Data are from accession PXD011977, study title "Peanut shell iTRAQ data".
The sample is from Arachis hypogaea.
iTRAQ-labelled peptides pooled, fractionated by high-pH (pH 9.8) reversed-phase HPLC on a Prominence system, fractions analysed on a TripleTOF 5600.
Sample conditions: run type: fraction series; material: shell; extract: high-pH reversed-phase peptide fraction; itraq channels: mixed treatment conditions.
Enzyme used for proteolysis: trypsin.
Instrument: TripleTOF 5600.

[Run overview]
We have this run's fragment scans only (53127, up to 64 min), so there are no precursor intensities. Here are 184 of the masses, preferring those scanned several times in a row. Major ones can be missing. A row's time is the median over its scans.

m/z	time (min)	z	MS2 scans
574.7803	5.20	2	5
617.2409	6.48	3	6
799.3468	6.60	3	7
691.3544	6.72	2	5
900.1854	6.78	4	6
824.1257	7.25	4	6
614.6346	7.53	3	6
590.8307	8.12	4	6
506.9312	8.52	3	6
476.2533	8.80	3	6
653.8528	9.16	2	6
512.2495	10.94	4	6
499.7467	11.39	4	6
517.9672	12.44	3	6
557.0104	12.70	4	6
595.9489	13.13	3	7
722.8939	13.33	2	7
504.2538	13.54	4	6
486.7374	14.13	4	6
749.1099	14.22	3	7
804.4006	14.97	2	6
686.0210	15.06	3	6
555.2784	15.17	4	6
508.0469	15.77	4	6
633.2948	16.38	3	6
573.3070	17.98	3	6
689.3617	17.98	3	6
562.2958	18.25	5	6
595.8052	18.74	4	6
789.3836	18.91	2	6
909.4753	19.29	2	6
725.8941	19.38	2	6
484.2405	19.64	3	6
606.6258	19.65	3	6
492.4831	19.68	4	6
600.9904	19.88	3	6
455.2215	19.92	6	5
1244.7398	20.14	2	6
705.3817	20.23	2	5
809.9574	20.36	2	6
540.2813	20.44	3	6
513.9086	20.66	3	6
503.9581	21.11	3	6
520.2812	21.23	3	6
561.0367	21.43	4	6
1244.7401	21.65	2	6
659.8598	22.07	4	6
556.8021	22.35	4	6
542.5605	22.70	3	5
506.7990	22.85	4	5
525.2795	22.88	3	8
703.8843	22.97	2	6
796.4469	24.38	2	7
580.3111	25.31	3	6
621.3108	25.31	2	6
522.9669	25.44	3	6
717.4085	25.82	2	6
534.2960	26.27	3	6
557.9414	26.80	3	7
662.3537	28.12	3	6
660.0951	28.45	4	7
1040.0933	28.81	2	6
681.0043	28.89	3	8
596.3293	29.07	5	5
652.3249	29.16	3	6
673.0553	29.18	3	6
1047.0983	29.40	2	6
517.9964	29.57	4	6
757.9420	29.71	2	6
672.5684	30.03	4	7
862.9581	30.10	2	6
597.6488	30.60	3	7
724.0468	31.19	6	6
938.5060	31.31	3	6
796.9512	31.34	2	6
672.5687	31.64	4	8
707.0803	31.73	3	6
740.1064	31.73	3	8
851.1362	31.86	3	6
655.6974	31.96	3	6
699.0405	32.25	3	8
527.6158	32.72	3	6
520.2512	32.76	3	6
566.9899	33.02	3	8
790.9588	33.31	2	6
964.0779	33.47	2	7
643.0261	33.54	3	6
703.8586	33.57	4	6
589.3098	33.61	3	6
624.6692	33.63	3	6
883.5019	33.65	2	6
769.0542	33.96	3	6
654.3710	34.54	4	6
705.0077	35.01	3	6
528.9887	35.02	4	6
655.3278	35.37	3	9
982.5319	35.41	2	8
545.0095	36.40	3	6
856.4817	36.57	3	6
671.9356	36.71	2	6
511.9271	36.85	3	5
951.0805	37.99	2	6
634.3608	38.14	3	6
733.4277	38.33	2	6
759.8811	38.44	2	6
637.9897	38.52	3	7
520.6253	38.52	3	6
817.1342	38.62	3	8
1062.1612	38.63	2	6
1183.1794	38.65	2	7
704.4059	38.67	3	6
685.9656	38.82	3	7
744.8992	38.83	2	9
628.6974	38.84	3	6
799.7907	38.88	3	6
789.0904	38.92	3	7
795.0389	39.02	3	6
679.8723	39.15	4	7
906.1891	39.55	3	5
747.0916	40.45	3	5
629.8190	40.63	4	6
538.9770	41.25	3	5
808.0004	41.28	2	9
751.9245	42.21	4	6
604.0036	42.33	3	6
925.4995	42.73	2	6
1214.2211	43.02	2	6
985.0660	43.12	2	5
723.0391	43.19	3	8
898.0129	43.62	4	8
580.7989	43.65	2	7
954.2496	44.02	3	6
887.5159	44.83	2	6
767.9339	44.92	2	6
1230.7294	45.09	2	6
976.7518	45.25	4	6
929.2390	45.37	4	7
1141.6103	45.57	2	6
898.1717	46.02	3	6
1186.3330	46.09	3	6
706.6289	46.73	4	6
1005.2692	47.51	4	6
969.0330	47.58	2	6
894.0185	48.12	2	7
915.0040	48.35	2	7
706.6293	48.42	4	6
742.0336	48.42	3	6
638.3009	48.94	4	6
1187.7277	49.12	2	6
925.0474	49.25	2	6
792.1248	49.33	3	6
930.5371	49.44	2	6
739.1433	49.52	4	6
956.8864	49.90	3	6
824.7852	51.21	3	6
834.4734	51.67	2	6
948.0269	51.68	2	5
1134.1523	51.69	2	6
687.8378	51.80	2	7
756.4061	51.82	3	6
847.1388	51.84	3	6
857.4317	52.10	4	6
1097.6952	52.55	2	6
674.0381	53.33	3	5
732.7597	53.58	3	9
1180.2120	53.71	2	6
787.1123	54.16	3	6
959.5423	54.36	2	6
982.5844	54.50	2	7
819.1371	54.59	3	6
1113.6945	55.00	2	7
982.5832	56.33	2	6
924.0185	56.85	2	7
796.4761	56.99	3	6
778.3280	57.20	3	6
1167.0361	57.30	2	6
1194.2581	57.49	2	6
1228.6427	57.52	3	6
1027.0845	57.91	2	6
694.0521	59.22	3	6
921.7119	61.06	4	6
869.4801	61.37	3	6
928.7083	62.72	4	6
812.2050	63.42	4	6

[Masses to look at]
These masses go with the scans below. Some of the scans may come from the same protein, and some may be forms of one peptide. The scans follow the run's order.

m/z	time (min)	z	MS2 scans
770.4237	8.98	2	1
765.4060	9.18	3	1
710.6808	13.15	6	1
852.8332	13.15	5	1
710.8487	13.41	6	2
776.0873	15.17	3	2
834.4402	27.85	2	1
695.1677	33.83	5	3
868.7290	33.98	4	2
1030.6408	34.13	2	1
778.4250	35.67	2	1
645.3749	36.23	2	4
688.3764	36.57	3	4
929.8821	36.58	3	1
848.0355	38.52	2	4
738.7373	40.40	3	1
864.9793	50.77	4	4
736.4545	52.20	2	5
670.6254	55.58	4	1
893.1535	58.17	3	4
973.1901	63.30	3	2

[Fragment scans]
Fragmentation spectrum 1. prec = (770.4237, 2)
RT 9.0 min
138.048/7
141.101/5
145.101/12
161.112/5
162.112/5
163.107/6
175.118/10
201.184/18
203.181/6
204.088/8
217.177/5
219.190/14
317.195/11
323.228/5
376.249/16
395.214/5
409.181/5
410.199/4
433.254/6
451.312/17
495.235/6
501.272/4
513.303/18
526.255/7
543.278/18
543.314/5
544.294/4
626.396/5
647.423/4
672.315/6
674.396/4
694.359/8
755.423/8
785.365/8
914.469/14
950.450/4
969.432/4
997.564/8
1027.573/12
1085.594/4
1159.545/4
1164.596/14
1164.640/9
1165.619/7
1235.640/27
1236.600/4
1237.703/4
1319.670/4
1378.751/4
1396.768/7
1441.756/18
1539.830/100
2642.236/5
Likeliest peptide: [+304.2054]-AHIEIEPEAAR
Confidence: 0.99
Not ruled out: none
Source protein: 65-kDa microtubule-associated protein (Ahy_A01g004680, A0A445EWU8)
Annotated peaks:
- prec, 1539.830
- b2, 513.303
- b1, 376.249
- y8, 914.469
- y10, 1164.596
- y3, 317.195
- y1, 175.118
- b4, 755.423
- b6, 997.564
- y5-NH3, 526.255
- b3, 626.396

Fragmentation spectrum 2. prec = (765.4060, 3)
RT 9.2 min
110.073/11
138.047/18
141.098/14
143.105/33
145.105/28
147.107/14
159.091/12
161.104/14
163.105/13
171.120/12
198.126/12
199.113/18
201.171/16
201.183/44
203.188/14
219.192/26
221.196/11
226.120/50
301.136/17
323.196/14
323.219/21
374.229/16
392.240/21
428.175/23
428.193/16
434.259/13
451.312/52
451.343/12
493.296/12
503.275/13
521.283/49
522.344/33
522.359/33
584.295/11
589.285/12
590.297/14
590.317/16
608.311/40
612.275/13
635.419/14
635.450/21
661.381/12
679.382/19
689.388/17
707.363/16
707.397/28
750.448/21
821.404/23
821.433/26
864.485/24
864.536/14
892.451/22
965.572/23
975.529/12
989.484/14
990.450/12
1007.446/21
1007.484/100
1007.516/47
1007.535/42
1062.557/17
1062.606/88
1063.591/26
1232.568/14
Likeliest peptide: [+304.2054]-SESVNADPQPTNDLAK[+304.2054]
Confidence: 0.99
Not ruled out: none
Source protein: BED-type domain-containing protein (Ahy_A01g001245, A0A445EMG9)
Annotated peaks:
- b7, 1007.484
- y7, 1062.606
- y1, 451.312
- b2, 521.283
- b3, 608.311
- y2, 522.359
- b4, 707.397
- b5, 821.433
- int PTND, 428.175
- y6, 965.572
- b6, 892.451
- b1, 392.240
- y4, 750.448
- y3, 635.450
- b4-H2O, 689.388
- b3-H2O, 590.317
- b7-H2O, 989.484
- b2-H2O, 503.275
- b7-NH3, 990.450
- a2, 493.296

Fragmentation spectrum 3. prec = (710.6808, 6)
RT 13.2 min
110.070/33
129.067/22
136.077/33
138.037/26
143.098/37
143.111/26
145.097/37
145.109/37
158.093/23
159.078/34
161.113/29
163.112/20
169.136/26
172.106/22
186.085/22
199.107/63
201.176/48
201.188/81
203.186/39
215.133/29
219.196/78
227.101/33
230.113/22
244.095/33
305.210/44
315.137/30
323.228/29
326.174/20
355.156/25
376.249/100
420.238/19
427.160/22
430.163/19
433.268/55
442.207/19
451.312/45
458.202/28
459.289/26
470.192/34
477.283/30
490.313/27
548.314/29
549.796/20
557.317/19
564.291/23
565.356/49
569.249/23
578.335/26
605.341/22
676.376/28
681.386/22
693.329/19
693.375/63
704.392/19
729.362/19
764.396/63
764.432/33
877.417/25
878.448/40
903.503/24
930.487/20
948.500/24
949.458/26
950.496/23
Likeliest peptide: [+304.2054]-ATTDANATTGADAAGENGVPEAGDK[+304.2054]PVQMETDNK[+304.2054]
Confidence: 0.60
Not ruled out: none
Source protein: Uncharacterized protein (Ahy_A07g037359, A0A445CIH8), if the peptide is right
Annotated peaks:
- b1, 376.249
- b4, 693.375
- b5, 764.396
- y2, 565.356
- y1, 451.312
- whole tag, 305.210
- b6, 878.448
- b2-H2O, 459.289
- b3, 578.335
- int PEAG, 355.156
- y11-NH3++, 948.500
- int TGA, 230.113

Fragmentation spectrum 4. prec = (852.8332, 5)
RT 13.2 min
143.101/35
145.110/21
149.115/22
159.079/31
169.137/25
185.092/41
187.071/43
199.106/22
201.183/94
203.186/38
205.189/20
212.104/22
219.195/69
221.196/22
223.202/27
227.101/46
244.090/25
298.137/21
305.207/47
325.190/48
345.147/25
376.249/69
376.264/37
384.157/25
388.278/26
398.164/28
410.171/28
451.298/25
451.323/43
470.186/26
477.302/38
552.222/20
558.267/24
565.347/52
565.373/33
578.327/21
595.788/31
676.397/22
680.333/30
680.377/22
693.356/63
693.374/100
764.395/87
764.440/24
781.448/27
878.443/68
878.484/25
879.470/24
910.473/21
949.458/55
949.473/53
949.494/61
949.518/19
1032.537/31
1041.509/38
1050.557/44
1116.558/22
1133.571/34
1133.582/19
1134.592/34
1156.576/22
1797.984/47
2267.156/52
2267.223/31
Likeliest peptide: [+304.2054]-ATTDANATTGADAAGEN[+0.9840]GVPEAGDK[+304.2054]PVQMETDNK[+304.2054]
Confidence: 0.40
Not ruled out: [+304.2054]-ATTDANATTGADAAGENGVPEAGDK[+304.2054]PVQMETDNK[+304.2054] picked at isotope +1 - 0.30; [+304.2054]-ATTDANATTGADAAGENGVPEAGDK[+304.2054]PVQ[+0.9840]METDNK[+304.2054] - 0.15
Source protein: Uncharacterized protein (Ahy_A07g037359, A0A445CIH8)
Annotated peaks (best match):
- b4, 693.374
- b5, 764.395
- b1, 376.249
- b6, 878.443
- b7, 949.494
- y15, 2267.156
- y10, 1797.984
- b8, 1050.557
- y1, 451.323
- b2, 477.302
- y6, 1041.509
- b9-H2O, 1133.571
- b8-H2O, 1032.537
- y4, 781.448
- int PEAGD, 470.186
- int GAD, 244.090
- y3, 680.377
- int PEA, 298.137
- y5, 910.473

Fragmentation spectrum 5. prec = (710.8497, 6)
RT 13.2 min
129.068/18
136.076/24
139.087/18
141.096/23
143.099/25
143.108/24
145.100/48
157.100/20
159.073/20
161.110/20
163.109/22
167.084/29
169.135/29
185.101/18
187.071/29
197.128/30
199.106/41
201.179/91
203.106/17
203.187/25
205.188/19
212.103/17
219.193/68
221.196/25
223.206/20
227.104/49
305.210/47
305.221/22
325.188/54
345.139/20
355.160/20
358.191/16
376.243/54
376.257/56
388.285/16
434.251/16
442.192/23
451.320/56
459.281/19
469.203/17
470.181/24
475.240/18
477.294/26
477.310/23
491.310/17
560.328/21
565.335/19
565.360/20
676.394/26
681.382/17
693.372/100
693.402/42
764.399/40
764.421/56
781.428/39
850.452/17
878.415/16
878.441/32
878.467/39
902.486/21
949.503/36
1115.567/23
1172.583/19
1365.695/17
Likeliest peptide: [+304.2054]-ATTDANATTGADAAGEN[+0.9840]GVPEAGDK[+304.2054]PVQMETDNK[+304.2054]
Confidence: 0.70
Not ruled out: [+304.2054]-ATTDANATTGADAAGENGVPEAGDK[+304.2054]PVQMETDNK[+304.2054] picked at isotope +1 - 0.20
Source protein: Uncharacterized protein (Ahy_A07g037359, A0A445CIH8)
Annotated peaks (best match):
- b4, 693.372
- y1, 451.320
- int PVQ, 325.188
- b1, 376.243
- whole tag, 305.210
- b5, 764.399
- y4, 781.428
- b7, 949.503
- b6, 878.441
- int AGDK[+304.2054], 676.394
- b2, 477.294
- int PEAGDK[+304.2054], 902.486
- b3-H2O, 560.328
- y2, 565.360
- int PEAG, 355.160
- int TGAD, 345.139
- b2-H2O, 459.281
- y9, 1365.695
- a6, 850.452

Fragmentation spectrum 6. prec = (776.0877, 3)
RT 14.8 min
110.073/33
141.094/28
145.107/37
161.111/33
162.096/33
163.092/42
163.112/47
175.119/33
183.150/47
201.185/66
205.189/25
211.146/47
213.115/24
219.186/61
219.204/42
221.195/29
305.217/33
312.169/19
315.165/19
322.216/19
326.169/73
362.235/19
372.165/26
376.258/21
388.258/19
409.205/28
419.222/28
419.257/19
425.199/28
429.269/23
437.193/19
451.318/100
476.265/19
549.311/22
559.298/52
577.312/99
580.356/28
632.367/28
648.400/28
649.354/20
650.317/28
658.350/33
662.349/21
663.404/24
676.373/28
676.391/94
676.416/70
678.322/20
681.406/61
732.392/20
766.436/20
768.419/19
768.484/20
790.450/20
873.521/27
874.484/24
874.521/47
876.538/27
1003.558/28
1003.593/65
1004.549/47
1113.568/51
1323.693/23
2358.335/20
Likeliest peptide: [+304.2054]-GNTVVVEPIDTESTEK[+304.2054]
Confidence: 0.99
Not ruled out: none
Source protein: SAP domain-containing protein (Ahy_A10g050154, A0A445B8P8)
Annotated peaks:
- y1, 451.318
- b4, 676.391
- int VEP, 326.169
- y3, 681.406
- y7, 1113.568
- b6, 874.521
- y2, 580.356
- b7, 1003.558
- a4, 648.400
- y3-H2O, 663.404
- y9, 1323.693
- y9++, 662.349
- int NTV, 315.165
- b1, 362.235

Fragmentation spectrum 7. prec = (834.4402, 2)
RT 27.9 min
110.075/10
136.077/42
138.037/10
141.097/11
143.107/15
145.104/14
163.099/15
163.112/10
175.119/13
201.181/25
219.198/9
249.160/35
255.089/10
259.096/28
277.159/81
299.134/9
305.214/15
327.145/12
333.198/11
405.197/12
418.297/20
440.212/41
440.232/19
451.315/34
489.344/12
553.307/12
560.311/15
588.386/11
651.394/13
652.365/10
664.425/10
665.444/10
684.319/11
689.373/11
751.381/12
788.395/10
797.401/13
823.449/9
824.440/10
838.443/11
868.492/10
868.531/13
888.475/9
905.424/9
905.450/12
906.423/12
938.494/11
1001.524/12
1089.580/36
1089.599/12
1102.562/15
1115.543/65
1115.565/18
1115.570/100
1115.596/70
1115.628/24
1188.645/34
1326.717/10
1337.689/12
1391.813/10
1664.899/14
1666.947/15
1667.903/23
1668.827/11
Likeliest peptide: IYYLPLSEEQVSAR
Confidence: 0.65
Not ruled out: none
Source protein: SAP domain-containing protein (Ahy_A10g050154, A0A445B8P8), if the peptide is right
Annotated peaks:
- y10, 1115.570
- b2, 277.159
- Imm-Y, 136.077
- b3, 440.212
- a2, 249.160
- y5, 560.311
- y1, 175.119
- b4, 553.307
- int PLSEEQ, 684.319
- y8, 905.424

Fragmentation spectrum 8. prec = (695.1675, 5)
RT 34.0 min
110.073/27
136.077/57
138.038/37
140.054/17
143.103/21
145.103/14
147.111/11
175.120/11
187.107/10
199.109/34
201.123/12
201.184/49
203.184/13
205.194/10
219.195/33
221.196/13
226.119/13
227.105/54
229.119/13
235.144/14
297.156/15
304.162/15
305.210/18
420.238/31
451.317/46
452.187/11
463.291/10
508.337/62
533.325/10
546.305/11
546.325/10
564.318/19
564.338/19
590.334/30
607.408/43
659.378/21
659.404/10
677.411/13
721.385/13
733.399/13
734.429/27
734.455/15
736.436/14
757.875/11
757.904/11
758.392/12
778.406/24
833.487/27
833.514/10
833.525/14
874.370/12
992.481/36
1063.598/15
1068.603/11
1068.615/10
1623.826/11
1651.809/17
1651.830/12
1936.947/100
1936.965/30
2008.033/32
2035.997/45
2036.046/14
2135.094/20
Likeliest peptide: [+304.2054]-SATIGITDHAQDHLGDVVYVELPEVGK[+304.2054]
Confidence: 0.99
Not ruled out: none
Source protein: Glycine cleavage system H protein (Ahy_A04g020187, A0A445DHE6)
Annotated peaks:
- y2, 508.337
- Imm-Y, 136.077
- y1, 451.317
- y3, 607.408
- a17, 2008.033
- b16, 1936.965
- b5, 734.429
- Imm-H, 110.073
- b18, 2135.094
- b3, 564.338
- whole tag, 305.210
- b8, 1063.598
- y4, 736.436
- b17, 2036.046
- b4, 677.411
- b13, 1651.830
- b12++, 757.904
- int DHAQ, 452.187
- b2, 463.291
- b4-H2O, 659.404
- y5, 833.514
- b3-H2O, 546.325

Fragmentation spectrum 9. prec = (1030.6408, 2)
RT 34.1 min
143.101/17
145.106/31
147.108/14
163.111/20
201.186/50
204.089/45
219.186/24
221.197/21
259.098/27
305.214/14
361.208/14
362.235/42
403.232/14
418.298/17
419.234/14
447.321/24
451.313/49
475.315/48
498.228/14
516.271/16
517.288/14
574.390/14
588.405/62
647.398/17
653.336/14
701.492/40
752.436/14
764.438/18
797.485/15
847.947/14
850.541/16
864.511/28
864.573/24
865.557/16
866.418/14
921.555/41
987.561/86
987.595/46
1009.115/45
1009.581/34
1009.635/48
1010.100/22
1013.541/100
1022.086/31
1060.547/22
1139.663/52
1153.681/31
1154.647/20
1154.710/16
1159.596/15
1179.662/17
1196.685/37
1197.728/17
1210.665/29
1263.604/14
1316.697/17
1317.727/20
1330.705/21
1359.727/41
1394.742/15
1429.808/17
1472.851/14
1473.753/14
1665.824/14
Likeliest peptide: no peptide assigned

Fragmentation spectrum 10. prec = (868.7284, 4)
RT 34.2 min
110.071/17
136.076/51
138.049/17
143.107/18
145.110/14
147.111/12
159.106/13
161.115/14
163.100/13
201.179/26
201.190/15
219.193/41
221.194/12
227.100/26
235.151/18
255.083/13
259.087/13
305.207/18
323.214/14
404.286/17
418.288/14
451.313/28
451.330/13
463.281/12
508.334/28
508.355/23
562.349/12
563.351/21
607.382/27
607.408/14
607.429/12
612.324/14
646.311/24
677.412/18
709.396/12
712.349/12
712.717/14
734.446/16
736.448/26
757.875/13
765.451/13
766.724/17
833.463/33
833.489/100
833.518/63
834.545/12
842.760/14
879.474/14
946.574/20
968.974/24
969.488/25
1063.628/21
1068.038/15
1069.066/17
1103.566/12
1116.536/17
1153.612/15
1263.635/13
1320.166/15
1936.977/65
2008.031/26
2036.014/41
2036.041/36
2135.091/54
The same neutral mass as scan 8, at another charge and at about the same time. Shared peaks include scan 8's b16, b17, b18, y1, y2, y3, y4 and y5.
Likeliest peptide: [+304.2054]-SATIGITDHAQDHLGDVVYVELPEVGK[+304.2054]
Confidence: 0.99
Not ruled out: none
Source protein: Glycine cleavage system H protein (Ahy_A04g020187, A0A445DHE6)
Annotated peaks:
- b16, 1936.977
- y5, 833.518
- b18, 2135.091
- Imm-Y, 136.076
- b17, 2036.041
- y2, 508.334
- y1, 451.313
- y4, 736.448
- a17, 2008.031
- b16++, 968.974
- y6, 946.574
- b4, 677.412
- Imm-H, 110.071
- b19+++, 766.724
- b5, 734.446
- b18++, 1068.038
- b22++, 1320.166
- y3, 607.408
- b21+++, 842.760
- b21++, 1263.635
- b2, 463.281

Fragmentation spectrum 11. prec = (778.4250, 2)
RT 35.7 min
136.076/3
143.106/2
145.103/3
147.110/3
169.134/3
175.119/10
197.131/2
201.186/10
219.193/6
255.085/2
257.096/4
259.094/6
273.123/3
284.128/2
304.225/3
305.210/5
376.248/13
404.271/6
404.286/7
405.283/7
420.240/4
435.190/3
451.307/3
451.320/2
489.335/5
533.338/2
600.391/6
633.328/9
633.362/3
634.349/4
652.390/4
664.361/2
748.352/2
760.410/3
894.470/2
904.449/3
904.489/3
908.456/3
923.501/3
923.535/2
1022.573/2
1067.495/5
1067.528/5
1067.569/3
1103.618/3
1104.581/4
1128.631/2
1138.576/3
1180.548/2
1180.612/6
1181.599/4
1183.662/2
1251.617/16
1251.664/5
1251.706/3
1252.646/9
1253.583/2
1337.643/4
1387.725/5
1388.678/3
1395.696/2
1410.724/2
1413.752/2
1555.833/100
Likeliest peptide: [+304.2054]-AIYGVDVMLDR
Confidence: 0.99
Not ruled out: none
Source protein: Tubulin--tyrosine ligase-like protein 12 SET-like domain-containing protein (Ahy_A03g013834, A0A445DWA4)
Annotated peaks:
- prec, 1555.833
- b1, 376.248
- y1, 175.119
- y5, 633.328
- y10, 1180.612
- whole tag, 305.210
- y9, 1067.528
- b2, 489.335
- b3, 652.390
- y8, 904.449
- Imm-Y, 136.076
- b6, 923.501
- y2-NH3, 273.123
- b7, 1022.573
- y6, 748.352

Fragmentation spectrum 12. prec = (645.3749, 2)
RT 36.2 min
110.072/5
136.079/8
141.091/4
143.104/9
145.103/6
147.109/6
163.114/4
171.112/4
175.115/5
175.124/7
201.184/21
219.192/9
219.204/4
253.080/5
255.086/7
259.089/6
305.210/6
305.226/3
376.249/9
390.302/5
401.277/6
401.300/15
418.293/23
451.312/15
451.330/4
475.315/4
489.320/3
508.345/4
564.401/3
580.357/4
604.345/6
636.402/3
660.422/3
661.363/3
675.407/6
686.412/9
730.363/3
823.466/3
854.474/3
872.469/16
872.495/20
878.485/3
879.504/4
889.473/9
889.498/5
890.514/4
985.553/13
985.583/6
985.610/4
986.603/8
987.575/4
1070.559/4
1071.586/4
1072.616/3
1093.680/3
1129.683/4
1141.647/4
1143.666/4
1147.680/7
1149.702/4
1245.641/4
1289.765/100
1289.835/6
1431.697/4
Likeliest peptide: [+304.2054]-IGEAVDLLR
Confidence: 0.75
Not ruled out: none
Source protein: Pentatricopeptide repeat-containing protein (Ahy_B09g096840, A0A444XMK3), if the peptide is right
Annotated peaks:
- prec, 1289.765
- b1, 418.293
- y8, 872.495
- y6, 686.412
- y3, 401.277
- whole tag, 305.210
- b4, 675.407
- a1, 390.302
- b6, 889.498
- y1, 175.115
- b2, 475.315
- y8-H2O, 854.474

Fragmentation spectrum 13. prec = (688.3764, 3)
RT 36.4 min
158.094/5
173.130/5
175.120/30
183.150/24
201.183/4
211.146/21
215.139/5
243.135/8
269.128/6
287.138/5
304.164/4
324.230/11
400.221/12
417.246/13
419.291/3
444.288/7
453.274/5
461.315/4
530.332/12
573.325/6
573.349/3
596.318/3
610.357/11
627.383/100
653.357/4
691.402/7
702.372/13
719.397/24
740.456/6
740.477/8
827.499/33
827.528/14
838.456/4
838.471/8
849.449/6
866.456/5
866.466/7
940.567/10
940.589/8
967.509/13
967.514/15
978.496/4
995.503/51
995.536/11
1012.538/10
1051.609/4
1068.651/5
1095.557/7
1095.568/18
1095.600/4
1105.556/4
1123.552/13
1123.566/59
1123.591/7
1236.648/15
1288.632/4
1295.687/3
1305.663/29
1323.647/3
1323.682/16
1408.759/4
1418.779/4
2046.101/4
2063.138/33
Likeliest peptide: [+304.2054]-REEFEQLSIPILER
Confidence: 0.99
Not ruled out: none
Source protein: Uncharacterized protein (Ahy_A07g037359, A0A445CIH8)
Annotated peaks:
- y5, 627.383
- b6, 1123.566
- b5, 995.503
- y7, 827.499
- prec, 2063.138
- y1, 175.120
- b8-H2O, 1305.663
- b3, 719.397
- int IP-CO, 183.150
- int IP, 211.146
- a6, 1095.568
- b8, 1323.682
- b7, 1236.648
- a5, 967.514
- b3-NH3, 702.372
- y3, 417.246
- y3-NH3, 400.221
- y4, 530.332
- y5-NH3, 610.357
- int IPI, 324.230
- a4, 838.471
- y8, 940.589
- int LE, 243.135
- b4, 866.466
- a3, 691.402
- b4-NH3, 849.449
- y6, 740.456
- b2-NH3, 573.325
- y9, 1068.651
- y2-NH3, 287.138
- int PILE, 453.274
- int LE-CO, 215.139
- y1-NH3, 158.094
- b6-H2O, 1105.556
- b9-H2O, 1418.779
- y2, 304.164
- b5-NH3, 978.496
- y9-NH3, 1051.609
- b1, 461.315
- a8, 1295.687

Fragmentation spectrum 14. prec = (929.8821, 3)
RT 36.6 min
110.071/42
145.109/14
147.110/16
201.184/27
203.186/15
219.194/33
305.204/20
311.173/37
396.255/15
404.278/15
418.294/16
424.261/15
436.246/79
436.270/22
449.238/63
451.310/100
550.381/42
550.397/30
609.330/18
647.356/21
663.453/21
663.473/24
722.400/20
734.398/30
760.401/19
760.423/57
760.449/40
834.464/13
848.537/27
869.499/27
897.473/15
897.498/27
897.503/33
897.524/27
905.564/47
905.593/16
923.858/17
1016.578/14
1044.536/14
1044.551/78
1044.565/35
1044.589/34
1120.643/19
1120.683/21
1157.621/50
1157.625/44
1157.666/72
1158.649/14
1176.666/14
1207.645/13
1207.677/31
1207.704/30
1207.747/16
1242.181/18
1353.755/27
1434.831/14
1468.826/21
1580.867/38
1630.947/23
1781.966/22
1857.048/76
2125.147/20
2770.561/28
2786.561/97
Likeliest peptide: [+304.2054]-MPNIHFLPVNISNTGGQIVK[+304.2054]
Confidence: 0.99
Not ruled out: none
Source protein: Uricase (Ahy_A02g006963, A0A445EB85)
Annotated peaks:
- y1, 451.310
- b1, 436.246
- b4, 760.423
- y6, 905.564
- b7, 1157.625
- Imm-H, 110.071
- y2, 550.381
- b11, 1580.867
- int PVN, 311.173
- b6, 1044.565
- b10++, 734.398
- y9, 1207.704
- y5, 848.537
- a5, 869.499
- b9, 1353.755
- b5, 897.498
- y3, 663.473
- y13, 1630.947
- b13, 1781.966
- b3, 647.356
- y8, 1120.683
- int PNIHFL, 722.400
- b17, 2125.147
- prec-H2O+++, 923.858
- y19++, 1176.666
- y11, 1434.831
- b12++, 834.464

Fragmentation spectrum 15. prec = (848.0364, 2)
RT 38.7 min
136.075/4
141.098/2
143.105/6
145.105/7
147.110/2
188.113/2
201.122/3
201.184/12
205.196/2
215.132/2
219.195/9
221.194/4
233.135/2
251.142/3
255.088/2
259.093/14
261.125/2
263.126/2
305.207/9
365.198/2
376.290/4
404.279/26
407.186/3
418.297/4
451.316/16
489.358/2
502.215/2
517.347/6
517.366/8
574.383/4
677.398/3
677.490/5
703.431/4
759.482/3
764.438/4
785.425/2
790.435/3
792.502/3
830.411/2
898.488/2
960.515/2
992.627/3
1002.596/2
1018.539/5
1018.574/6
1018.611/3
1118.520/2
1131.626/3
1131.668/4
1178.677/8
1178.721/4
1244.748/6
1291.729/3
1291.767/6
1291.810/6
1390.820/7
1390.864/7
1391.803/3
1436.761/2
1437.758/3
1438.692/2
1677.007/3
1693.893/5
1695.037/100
Likeliest peptide: [+304.2054]-VIGESLDLIK[+304.2054]
Confidence: 0.99
Not ruled out: none
Source protein: glutathione transferase (Ahy_A02g008021, A0A445EDT6)
Annotated peaks:
- prec, 1695.037
- b1, 404.279
- y1, 451.316
- b2, 517.366
- y8, 1178.677
- y9, 1291.767
- b7, 1018.574
- b9, 1244.748
- y3, 677.490
- b8, 1131.668
- a1, 376.290
- b4, 703.431
- b3, 574.383
- y4, 792.502
- y6, 992.627

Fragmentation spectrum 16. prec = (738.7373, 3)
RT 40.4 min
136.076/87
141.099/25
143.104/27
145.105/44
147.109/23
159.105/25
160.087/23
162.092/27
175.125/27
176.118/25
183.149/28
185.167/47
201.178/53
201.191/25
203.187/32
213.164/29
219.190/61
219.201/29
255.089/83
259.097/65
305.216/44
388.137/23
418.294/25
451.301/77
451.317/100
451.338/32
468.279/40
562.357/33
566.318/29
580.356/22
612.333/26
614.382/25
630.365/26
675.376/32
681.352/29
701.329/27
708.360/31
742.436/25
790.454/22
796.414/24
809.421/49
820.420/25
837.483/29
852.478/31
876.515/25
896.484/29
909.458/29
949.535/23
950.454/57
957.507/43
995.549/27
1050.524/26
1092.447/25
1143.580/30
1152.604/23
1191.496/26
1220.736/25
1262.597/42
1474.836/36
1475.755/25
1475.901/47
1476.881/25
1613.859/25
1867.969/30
Likeliest peptide: no peptide assigned

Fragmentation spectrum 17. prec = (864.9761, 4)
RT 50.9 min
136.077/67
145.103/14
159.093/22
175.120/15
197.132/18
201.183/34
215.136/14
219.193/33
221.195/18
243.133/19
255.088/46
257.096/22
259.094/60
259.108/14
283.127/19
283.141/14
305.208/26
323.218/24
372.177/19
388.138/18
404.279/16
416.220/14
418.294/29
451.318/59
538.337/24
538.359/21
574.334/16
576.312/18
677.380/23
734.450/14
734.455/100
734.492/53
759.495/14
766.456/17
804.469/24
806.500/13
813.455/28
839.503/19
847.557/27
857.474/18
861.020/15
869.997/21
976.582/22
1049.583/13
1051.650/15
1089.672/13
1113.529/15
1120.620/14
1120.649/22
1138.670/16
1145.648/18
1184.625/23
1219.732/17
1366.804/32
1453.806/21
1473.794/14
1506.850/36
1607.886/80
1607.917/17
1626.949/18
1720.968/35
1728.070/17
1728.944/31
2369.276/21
Likeliest peptide: [+304.2054]-LNLHGIVSVESATLIEEEEIEIPVSK[+304.2054]
Confidence: 0.99
Not ruled out: none
Source protein: Uncharacterized protein (Ahy_A07g037359, A0A445CIH8)
Annotated peaks:
- y4, 734.455
- y1, 451.318
- b12-H2O, 1506.850
- b14-H2O, 1720.968
- b10, 1366.804
- b1, 418.294
- b13++, 813.455
- y5, 847.557
- whole tag, 305.208
- b13-H2O++, 804.469
- b19++, 1184.625
- y6, 976.582
- b8-H2O, 1120.649
- b11, 1453.806
- y2, 538.359
- b14++, 869.997
- b5, 839.503
- int IEE, 372.177
- b13-H2O, 1607.917
- b9-H2O, 1219.732
- b8, 1138.670
- b7, 1051.650
- y7, 1089.672

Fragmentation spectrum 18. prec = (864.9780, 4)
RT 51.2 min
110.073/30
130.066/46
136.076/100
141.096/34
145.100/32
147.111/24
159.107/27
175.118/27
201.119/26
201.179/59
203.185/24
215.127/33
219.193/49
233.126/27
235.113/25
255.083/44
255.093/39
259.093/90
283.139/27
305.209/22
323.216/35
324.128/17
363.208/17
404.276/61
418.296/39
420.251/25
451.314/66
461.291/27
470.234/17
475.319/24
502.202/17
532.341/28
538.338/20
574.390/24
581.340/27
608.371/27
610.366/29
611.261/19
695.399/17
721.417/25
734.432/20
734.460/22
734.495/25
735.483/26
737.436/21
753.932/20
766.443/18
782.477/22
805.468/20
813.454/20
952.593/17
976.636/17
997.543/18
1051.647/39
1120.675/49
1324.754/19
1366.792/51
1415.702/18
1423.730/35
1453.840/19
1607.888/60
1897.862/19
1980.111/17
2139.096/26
The same precursor as scan 17 and at about the same time. The peaks in common include scan 17's b1, b7, b10, b13++, y1 and y4.
Likeliest peptide: [+304.2054]-LNLHGIVSVESATLIEEEEIEIPVSK[+304.2054]
Confidence: 0.90
Not ruled out: none
Source protein: Uncharacterized protein (Ahy_A07g037359, A0A445CIH8)
Annotated peaks:
- y1, 451.314
- b13-H2O, 1607.888
- b10, 1366.792
- b8-H2O, 1120.675
- b1, 418.296
- b7, 1051.647
- Imm-H, 110.073
- b9-H2O++, 610.366
- b2, 532.341
- b5++, 420.251
- whole tag, 305.209
- y4, 734.460
- b4, 782.477
- b13++, 813.454
- b12-H2O++, 753.932
- y2, 538.338
- b11, 1453.840
- b6, 952.593

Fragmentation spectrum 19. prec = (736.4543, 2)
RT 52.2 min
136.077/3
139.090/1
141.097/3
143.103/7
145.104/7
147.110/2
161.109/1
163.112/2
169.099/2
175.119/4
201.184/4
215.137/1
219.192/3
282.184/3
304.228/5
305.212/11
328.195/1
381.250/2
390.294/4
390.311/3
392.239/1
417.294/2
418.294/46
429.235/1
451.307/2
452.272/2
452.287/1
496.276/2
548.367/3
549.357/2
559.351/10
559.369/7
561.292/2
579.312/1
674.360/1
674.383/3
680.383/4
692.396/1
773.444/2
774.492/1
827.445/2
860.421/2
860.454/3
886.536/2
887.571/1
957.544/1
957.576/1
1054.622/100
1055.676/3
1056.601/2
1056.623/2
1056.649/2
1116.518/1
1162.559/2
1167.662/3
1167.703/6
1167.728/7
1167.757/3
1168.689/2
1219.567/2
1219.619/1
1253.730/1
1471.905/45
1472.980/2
Likeliest peptide: [+304.2054]-IPALVDTLVAR
Confidence: 0.99
Not ruled out: none
Source protein: 65-kDa microtubule-associated protein (Ahy_A01g004680, A0A445EWU8)
Annotated peaks:
- y10, 1054.622
- b1, 418.294
- prec, 1471.905
- whole tag, 305.212
- y5, 559.351
- y1, 175.119
- y6, 674.383
- y8, 886.536
- y7, 773.444
- int PALV, 381.250
- int PALVD, 496.276
- y9, 957.576
- y3-NH3, 328.195
- int TL, 215.137
- int LVDT, 429.235

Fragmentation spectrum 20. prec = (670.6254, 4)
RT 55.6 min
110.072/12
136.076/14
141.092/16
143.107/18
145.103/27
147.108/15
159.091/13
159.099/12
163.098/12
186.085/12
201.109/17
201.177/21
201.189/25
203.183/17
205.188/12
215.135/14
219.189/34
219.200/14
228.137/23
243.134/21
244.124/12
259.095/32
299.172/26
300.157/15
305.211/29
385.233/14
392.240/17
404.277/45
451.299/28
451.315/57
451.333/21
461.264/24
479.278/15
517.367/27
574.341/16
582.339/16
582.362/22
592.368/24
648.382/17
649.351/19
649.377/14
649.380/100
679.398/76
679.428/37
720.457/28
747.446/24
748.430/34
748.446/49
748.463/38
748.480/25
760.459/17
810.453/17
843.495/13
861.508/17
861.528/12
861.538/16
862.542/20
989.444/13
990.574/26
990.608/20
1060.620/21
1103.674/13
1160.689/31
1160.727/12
Likeliest peptide: [+304.2054]-SSIGVLELGILNAQGLMPMK[+304.2054]
Confidence: 0.99
Not ruled out: none
Source protein: C2 domain-containing protein (Ahy_A06g026665, A0A445CL95)
Annotated peaks:
- b4, 649.380
- y3, 679.398
- y1, 451.315
- b5, 748.446
- b9, 1160.689
- whole tag, 305.211
- a5, 720.457
- int LNA, 299.172
- b7, 990.574
- b3, 592.368
- b2-H2O, 461.264
- y2, 582.362
- y4, 810.453
- b1, 392.240
- b6, 861.538
- b3-H2O, 574.341
- b2, 479.278
- int ELG, 300.157
- b8, 1103.674

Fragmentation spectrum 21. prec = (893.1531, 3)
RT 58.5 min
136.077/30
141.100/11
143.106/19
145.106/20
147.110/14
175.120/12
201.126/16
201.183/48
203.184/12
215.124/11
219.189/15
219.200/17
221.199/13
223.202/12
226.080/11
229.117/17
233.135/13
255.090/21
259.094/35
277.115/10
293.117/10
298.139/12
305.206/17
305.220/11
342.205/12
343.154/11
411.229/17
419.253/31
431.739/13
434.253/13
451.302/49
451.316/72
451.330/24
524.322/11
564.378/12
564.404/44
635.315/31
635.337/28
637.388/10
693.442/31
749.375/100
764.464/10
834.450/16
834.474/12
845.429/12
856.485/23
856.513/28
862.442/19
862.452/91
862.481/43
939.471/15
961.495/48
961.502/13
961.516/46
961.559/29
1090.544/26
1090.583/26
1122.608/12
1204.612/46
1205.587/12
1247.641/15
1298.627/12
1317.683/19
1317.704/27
Likeliest peptide: [+304.2054]-NTDNLVENLLDFEYELK[+304.2054]
Confidence: 0.99
Not ruled out: none
Source protein: mRNA-decapping enzyme-like protein (Ahy_A06g028295, A0A445CQR8)
Annotated peaks:
- b4, 749.375
- b5, 862.452
- y1, 451.316
- b6, 961.516
- b8, 1204.612
- y2, 564.404
- y3, 693.442
- b1, 419.253
- Imm-Y, 136.077
- b3, 635.337
- y4, 856.513
- b9, 1317.704
- b7, 1090.583
- int VE, 229.117
- y7, 1247.641
- b5-NH3, 845.429
- int LVE, 342.205

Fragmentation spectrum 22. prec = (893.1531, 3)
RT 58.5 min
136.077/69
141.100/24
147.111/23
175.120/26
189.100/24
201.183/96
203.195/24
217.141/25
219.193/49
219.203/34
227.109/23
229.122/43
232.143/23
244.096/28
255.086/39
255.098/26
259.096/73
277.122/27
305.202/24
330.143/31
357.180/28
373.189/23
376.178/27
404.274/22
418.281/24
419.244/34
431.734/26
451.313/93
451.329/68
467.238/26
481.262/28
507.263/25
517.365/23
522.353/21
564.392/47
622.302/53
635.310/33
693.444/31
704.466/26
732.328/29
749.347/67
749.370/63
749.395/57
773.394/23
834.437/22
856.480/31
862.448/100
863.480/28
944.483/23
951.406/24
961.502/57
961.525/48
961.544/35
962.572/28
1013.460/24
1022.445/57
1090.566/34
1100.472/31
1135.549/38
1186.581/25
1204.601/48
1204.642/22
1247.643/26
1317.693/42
Same precursor as scan 21 and at about the same time. Shared peaks include that scan's b6, b7, b8, b9, y1, y2, y3 and y7.
Likeliest peptide: [+304.2054]-NTDNLVENLLDFEYELK[+304.2054]
Confidence: 0.99
Not ruled out: none
Source protein: mRNA-decapping enzyme-like protein (Ahy_A06g028295, A0A445CQR8)
Annotated peaks:
- b5, 862.448
- y1, 451.313
- Imm-Y, 136.077
- b4, 749.370
- b8, 1204.601
- b6, 961.525
- y2, 564.392
- b9, 1317.693
- b7, 1090.566
- y3, 693.444
- y7, 1247.643
- b8-H2O, 1186.581
- b6-NH3, 944.483

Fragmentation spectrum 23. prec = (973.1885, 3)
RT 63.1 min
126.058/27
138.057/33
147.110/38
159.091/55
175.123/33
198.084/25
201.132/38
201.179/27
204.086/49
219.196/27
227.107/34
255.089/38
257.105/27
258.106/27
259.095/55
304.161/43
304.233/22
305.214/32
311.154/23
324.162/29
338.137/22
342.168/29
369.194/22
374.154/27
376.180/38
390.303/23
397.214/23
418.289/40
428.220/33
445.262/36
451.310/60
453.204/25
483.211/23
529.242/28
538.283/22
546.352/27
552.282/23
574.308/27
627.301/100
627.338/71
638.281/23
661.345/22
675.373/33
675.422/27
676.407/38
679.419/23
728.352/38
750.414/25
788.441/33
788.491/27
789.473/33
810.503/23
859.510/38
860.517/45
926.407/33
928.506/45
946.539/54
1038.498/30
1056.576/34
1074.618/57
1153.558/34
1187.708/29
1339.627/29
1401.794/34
Likeliest peptide: [+304.2054]-LQELASQLVDLWNLM[+15.9949]DTPPEER
Confidence: 0.98
Not ruled out: none
Source protein: 65-kDa microtubule-associated protein (Ahy_A01g004680, A0A445EWU8)
Annotated peaks:
- y5, 627.301
- b7, 1074.618
- Imm-W, 159.091
- b6, 946.539
- y2, 304.161
- b1, 418.289
- b5, 859.510
- y6, 728.352
- b7-H2O, 1056.576
- b10, 1401.794
- whole tag, 305.214
- b8, 1187.708
- y11-CH4SO, 1339.627
- int DLWN, 529.242
- b2, 546.352
- b4, 788.491
- a1, 390.303

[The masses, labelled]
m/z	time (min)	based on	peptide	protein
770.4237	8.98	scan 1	[+304.2054]-AHIEIEPEAAR	65-kDa microtubule-associated protein (A0A445EWU8)
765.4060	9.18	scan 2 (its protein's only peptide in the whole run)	[+304.2054]-SESVNADPQPTNDLAK[+304.2054]	BED-type domain-containing protein (A0A445EMG9) (rests on one peptide)
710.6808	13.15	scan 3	[+304.2054]-ATTDANATTGADAAGENGVPEAGDK[+304.2054]PVQMETDNK[+304.2054] (uncertain)	Uncharacterized protein (A0A445CIH8), if the peptide is right
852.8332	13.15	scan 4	[+304.2054]-ATTDANATTGADAAGEN[+0.9840]GVPEAGDK[+304.2054]PVQMETDNK[+304.2054] (modification uncertain)	Uncharacterized protein (A0A445CIH8)
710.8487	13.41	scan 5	[+304.2054]-ATTDANATTGADAAGEN[+0.9840]GVPEAGDK[+304.2054]PVQMETDNK[+304.2054] (modification uncertain)	Uncharacterized protein (A0A445CIH8)
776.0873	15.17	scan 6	[+304.2054]-GNTVVVEPIDTESTEK[+304.2054]	SAP domain-containing protein (A0A445B8P8)
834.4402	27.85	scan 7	IYYLPLSEEQVSAR (uncertain)	SAP domain-containing protein (A0A445B8P8), if the peptide is right
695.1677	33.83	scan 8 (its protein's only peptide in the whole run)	[+304.2054]-SATIGITDHAQDHLGDVVYVELPEVGK[+304.2054]	Glycine cleavage system H protein (A0A445DHE6) (rests on one peptide)
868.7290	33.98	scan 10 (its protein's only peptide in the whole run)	[+304.2054]-SATIGITDHAQDHLGDVVYVELPEVGK[+304.2054]	Glycine cleavage system H protein (A0A445DHE6) (rests on one peptide)
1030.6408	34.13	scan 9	not assigned	-
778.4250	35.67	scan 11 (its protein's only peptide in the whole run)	[+304.2054]-AIYGVDVMLDR	Tubulin--tyrosine ligase-like protein 12 SET-like domain-containing protein (A0A445DWA4) (rests on one peptide)
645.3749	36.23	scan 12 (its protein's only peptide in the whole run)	[+304.2054]-IGEAVDLLR (uncertain)	Pentatricopeptide repeat-containing protein (A0A444XMK3), if the peptide is right (rests on one peptide)
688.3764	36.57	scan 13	[+304.2054]-REEFEQLSIPILER	Uncharacterized protein (A0A445CIH8)
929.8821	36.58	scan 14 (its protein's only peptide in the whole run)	[+304.2054]-MPNIHFLPVNISNTGGQIVK[+304.2054]	Uricase (A0A445EB85) (rests on one peptide)
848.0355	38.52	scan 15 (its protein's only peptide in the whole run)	[+304.2054]-VIGESLDLIK[+304.2054]	glutathione transferase (A0A445EDT6) (rests on one peptide)
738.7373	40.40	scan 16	not assigned	-
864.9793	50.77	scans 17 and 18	[+304.2054]-LNLHGIVSVESATLIEEEEIEIPVSK[+304.2054]	Uncharacterized protein (A0A445CIH8)
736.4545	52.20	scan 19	[+304.2054]-IPALVDTLVAR	65-kDa microtubule-associated protein (A0A445EWU8)
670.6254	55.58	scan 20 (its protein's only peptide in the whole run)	[+304.2054]-SSIGVLELGILNAQGLMPMK[+304.2054]	C2 domain-containing protein (A0A445CL95) (rests on one peptide)
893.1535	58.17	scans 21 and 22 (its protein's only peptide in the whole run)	[+304.2054]-NTDNLVENLLDFEYELK[+304.2054]	mRNA-decapping enzyme-like protein (A0A445CQR8) (rests on one peptide)
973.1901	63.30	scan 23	[+304.2054]-LQELASQLVDLWNLM[+15.9949]DTPPEER	65-kDa microtubule-associated protein (A0A445EWU8)

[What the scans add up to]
- Scans 1, 19 and 23: 3 peptides of 65-kDa microtubule-associated protein (Ahy_A01g004680, A0A445EWU8). These scans cover residues 251-272, 336-346 and 434-444 of its 583 residues.
- Scans 4, 5, 13, 17 and 18: 3 peptides of Uncharacterized protein (Ahy_A07g037359, A0A445CIH8). These scans cover residues 300-313, 486-511 and 548-581 of its 1769 residues. Scan 3 may belong here too.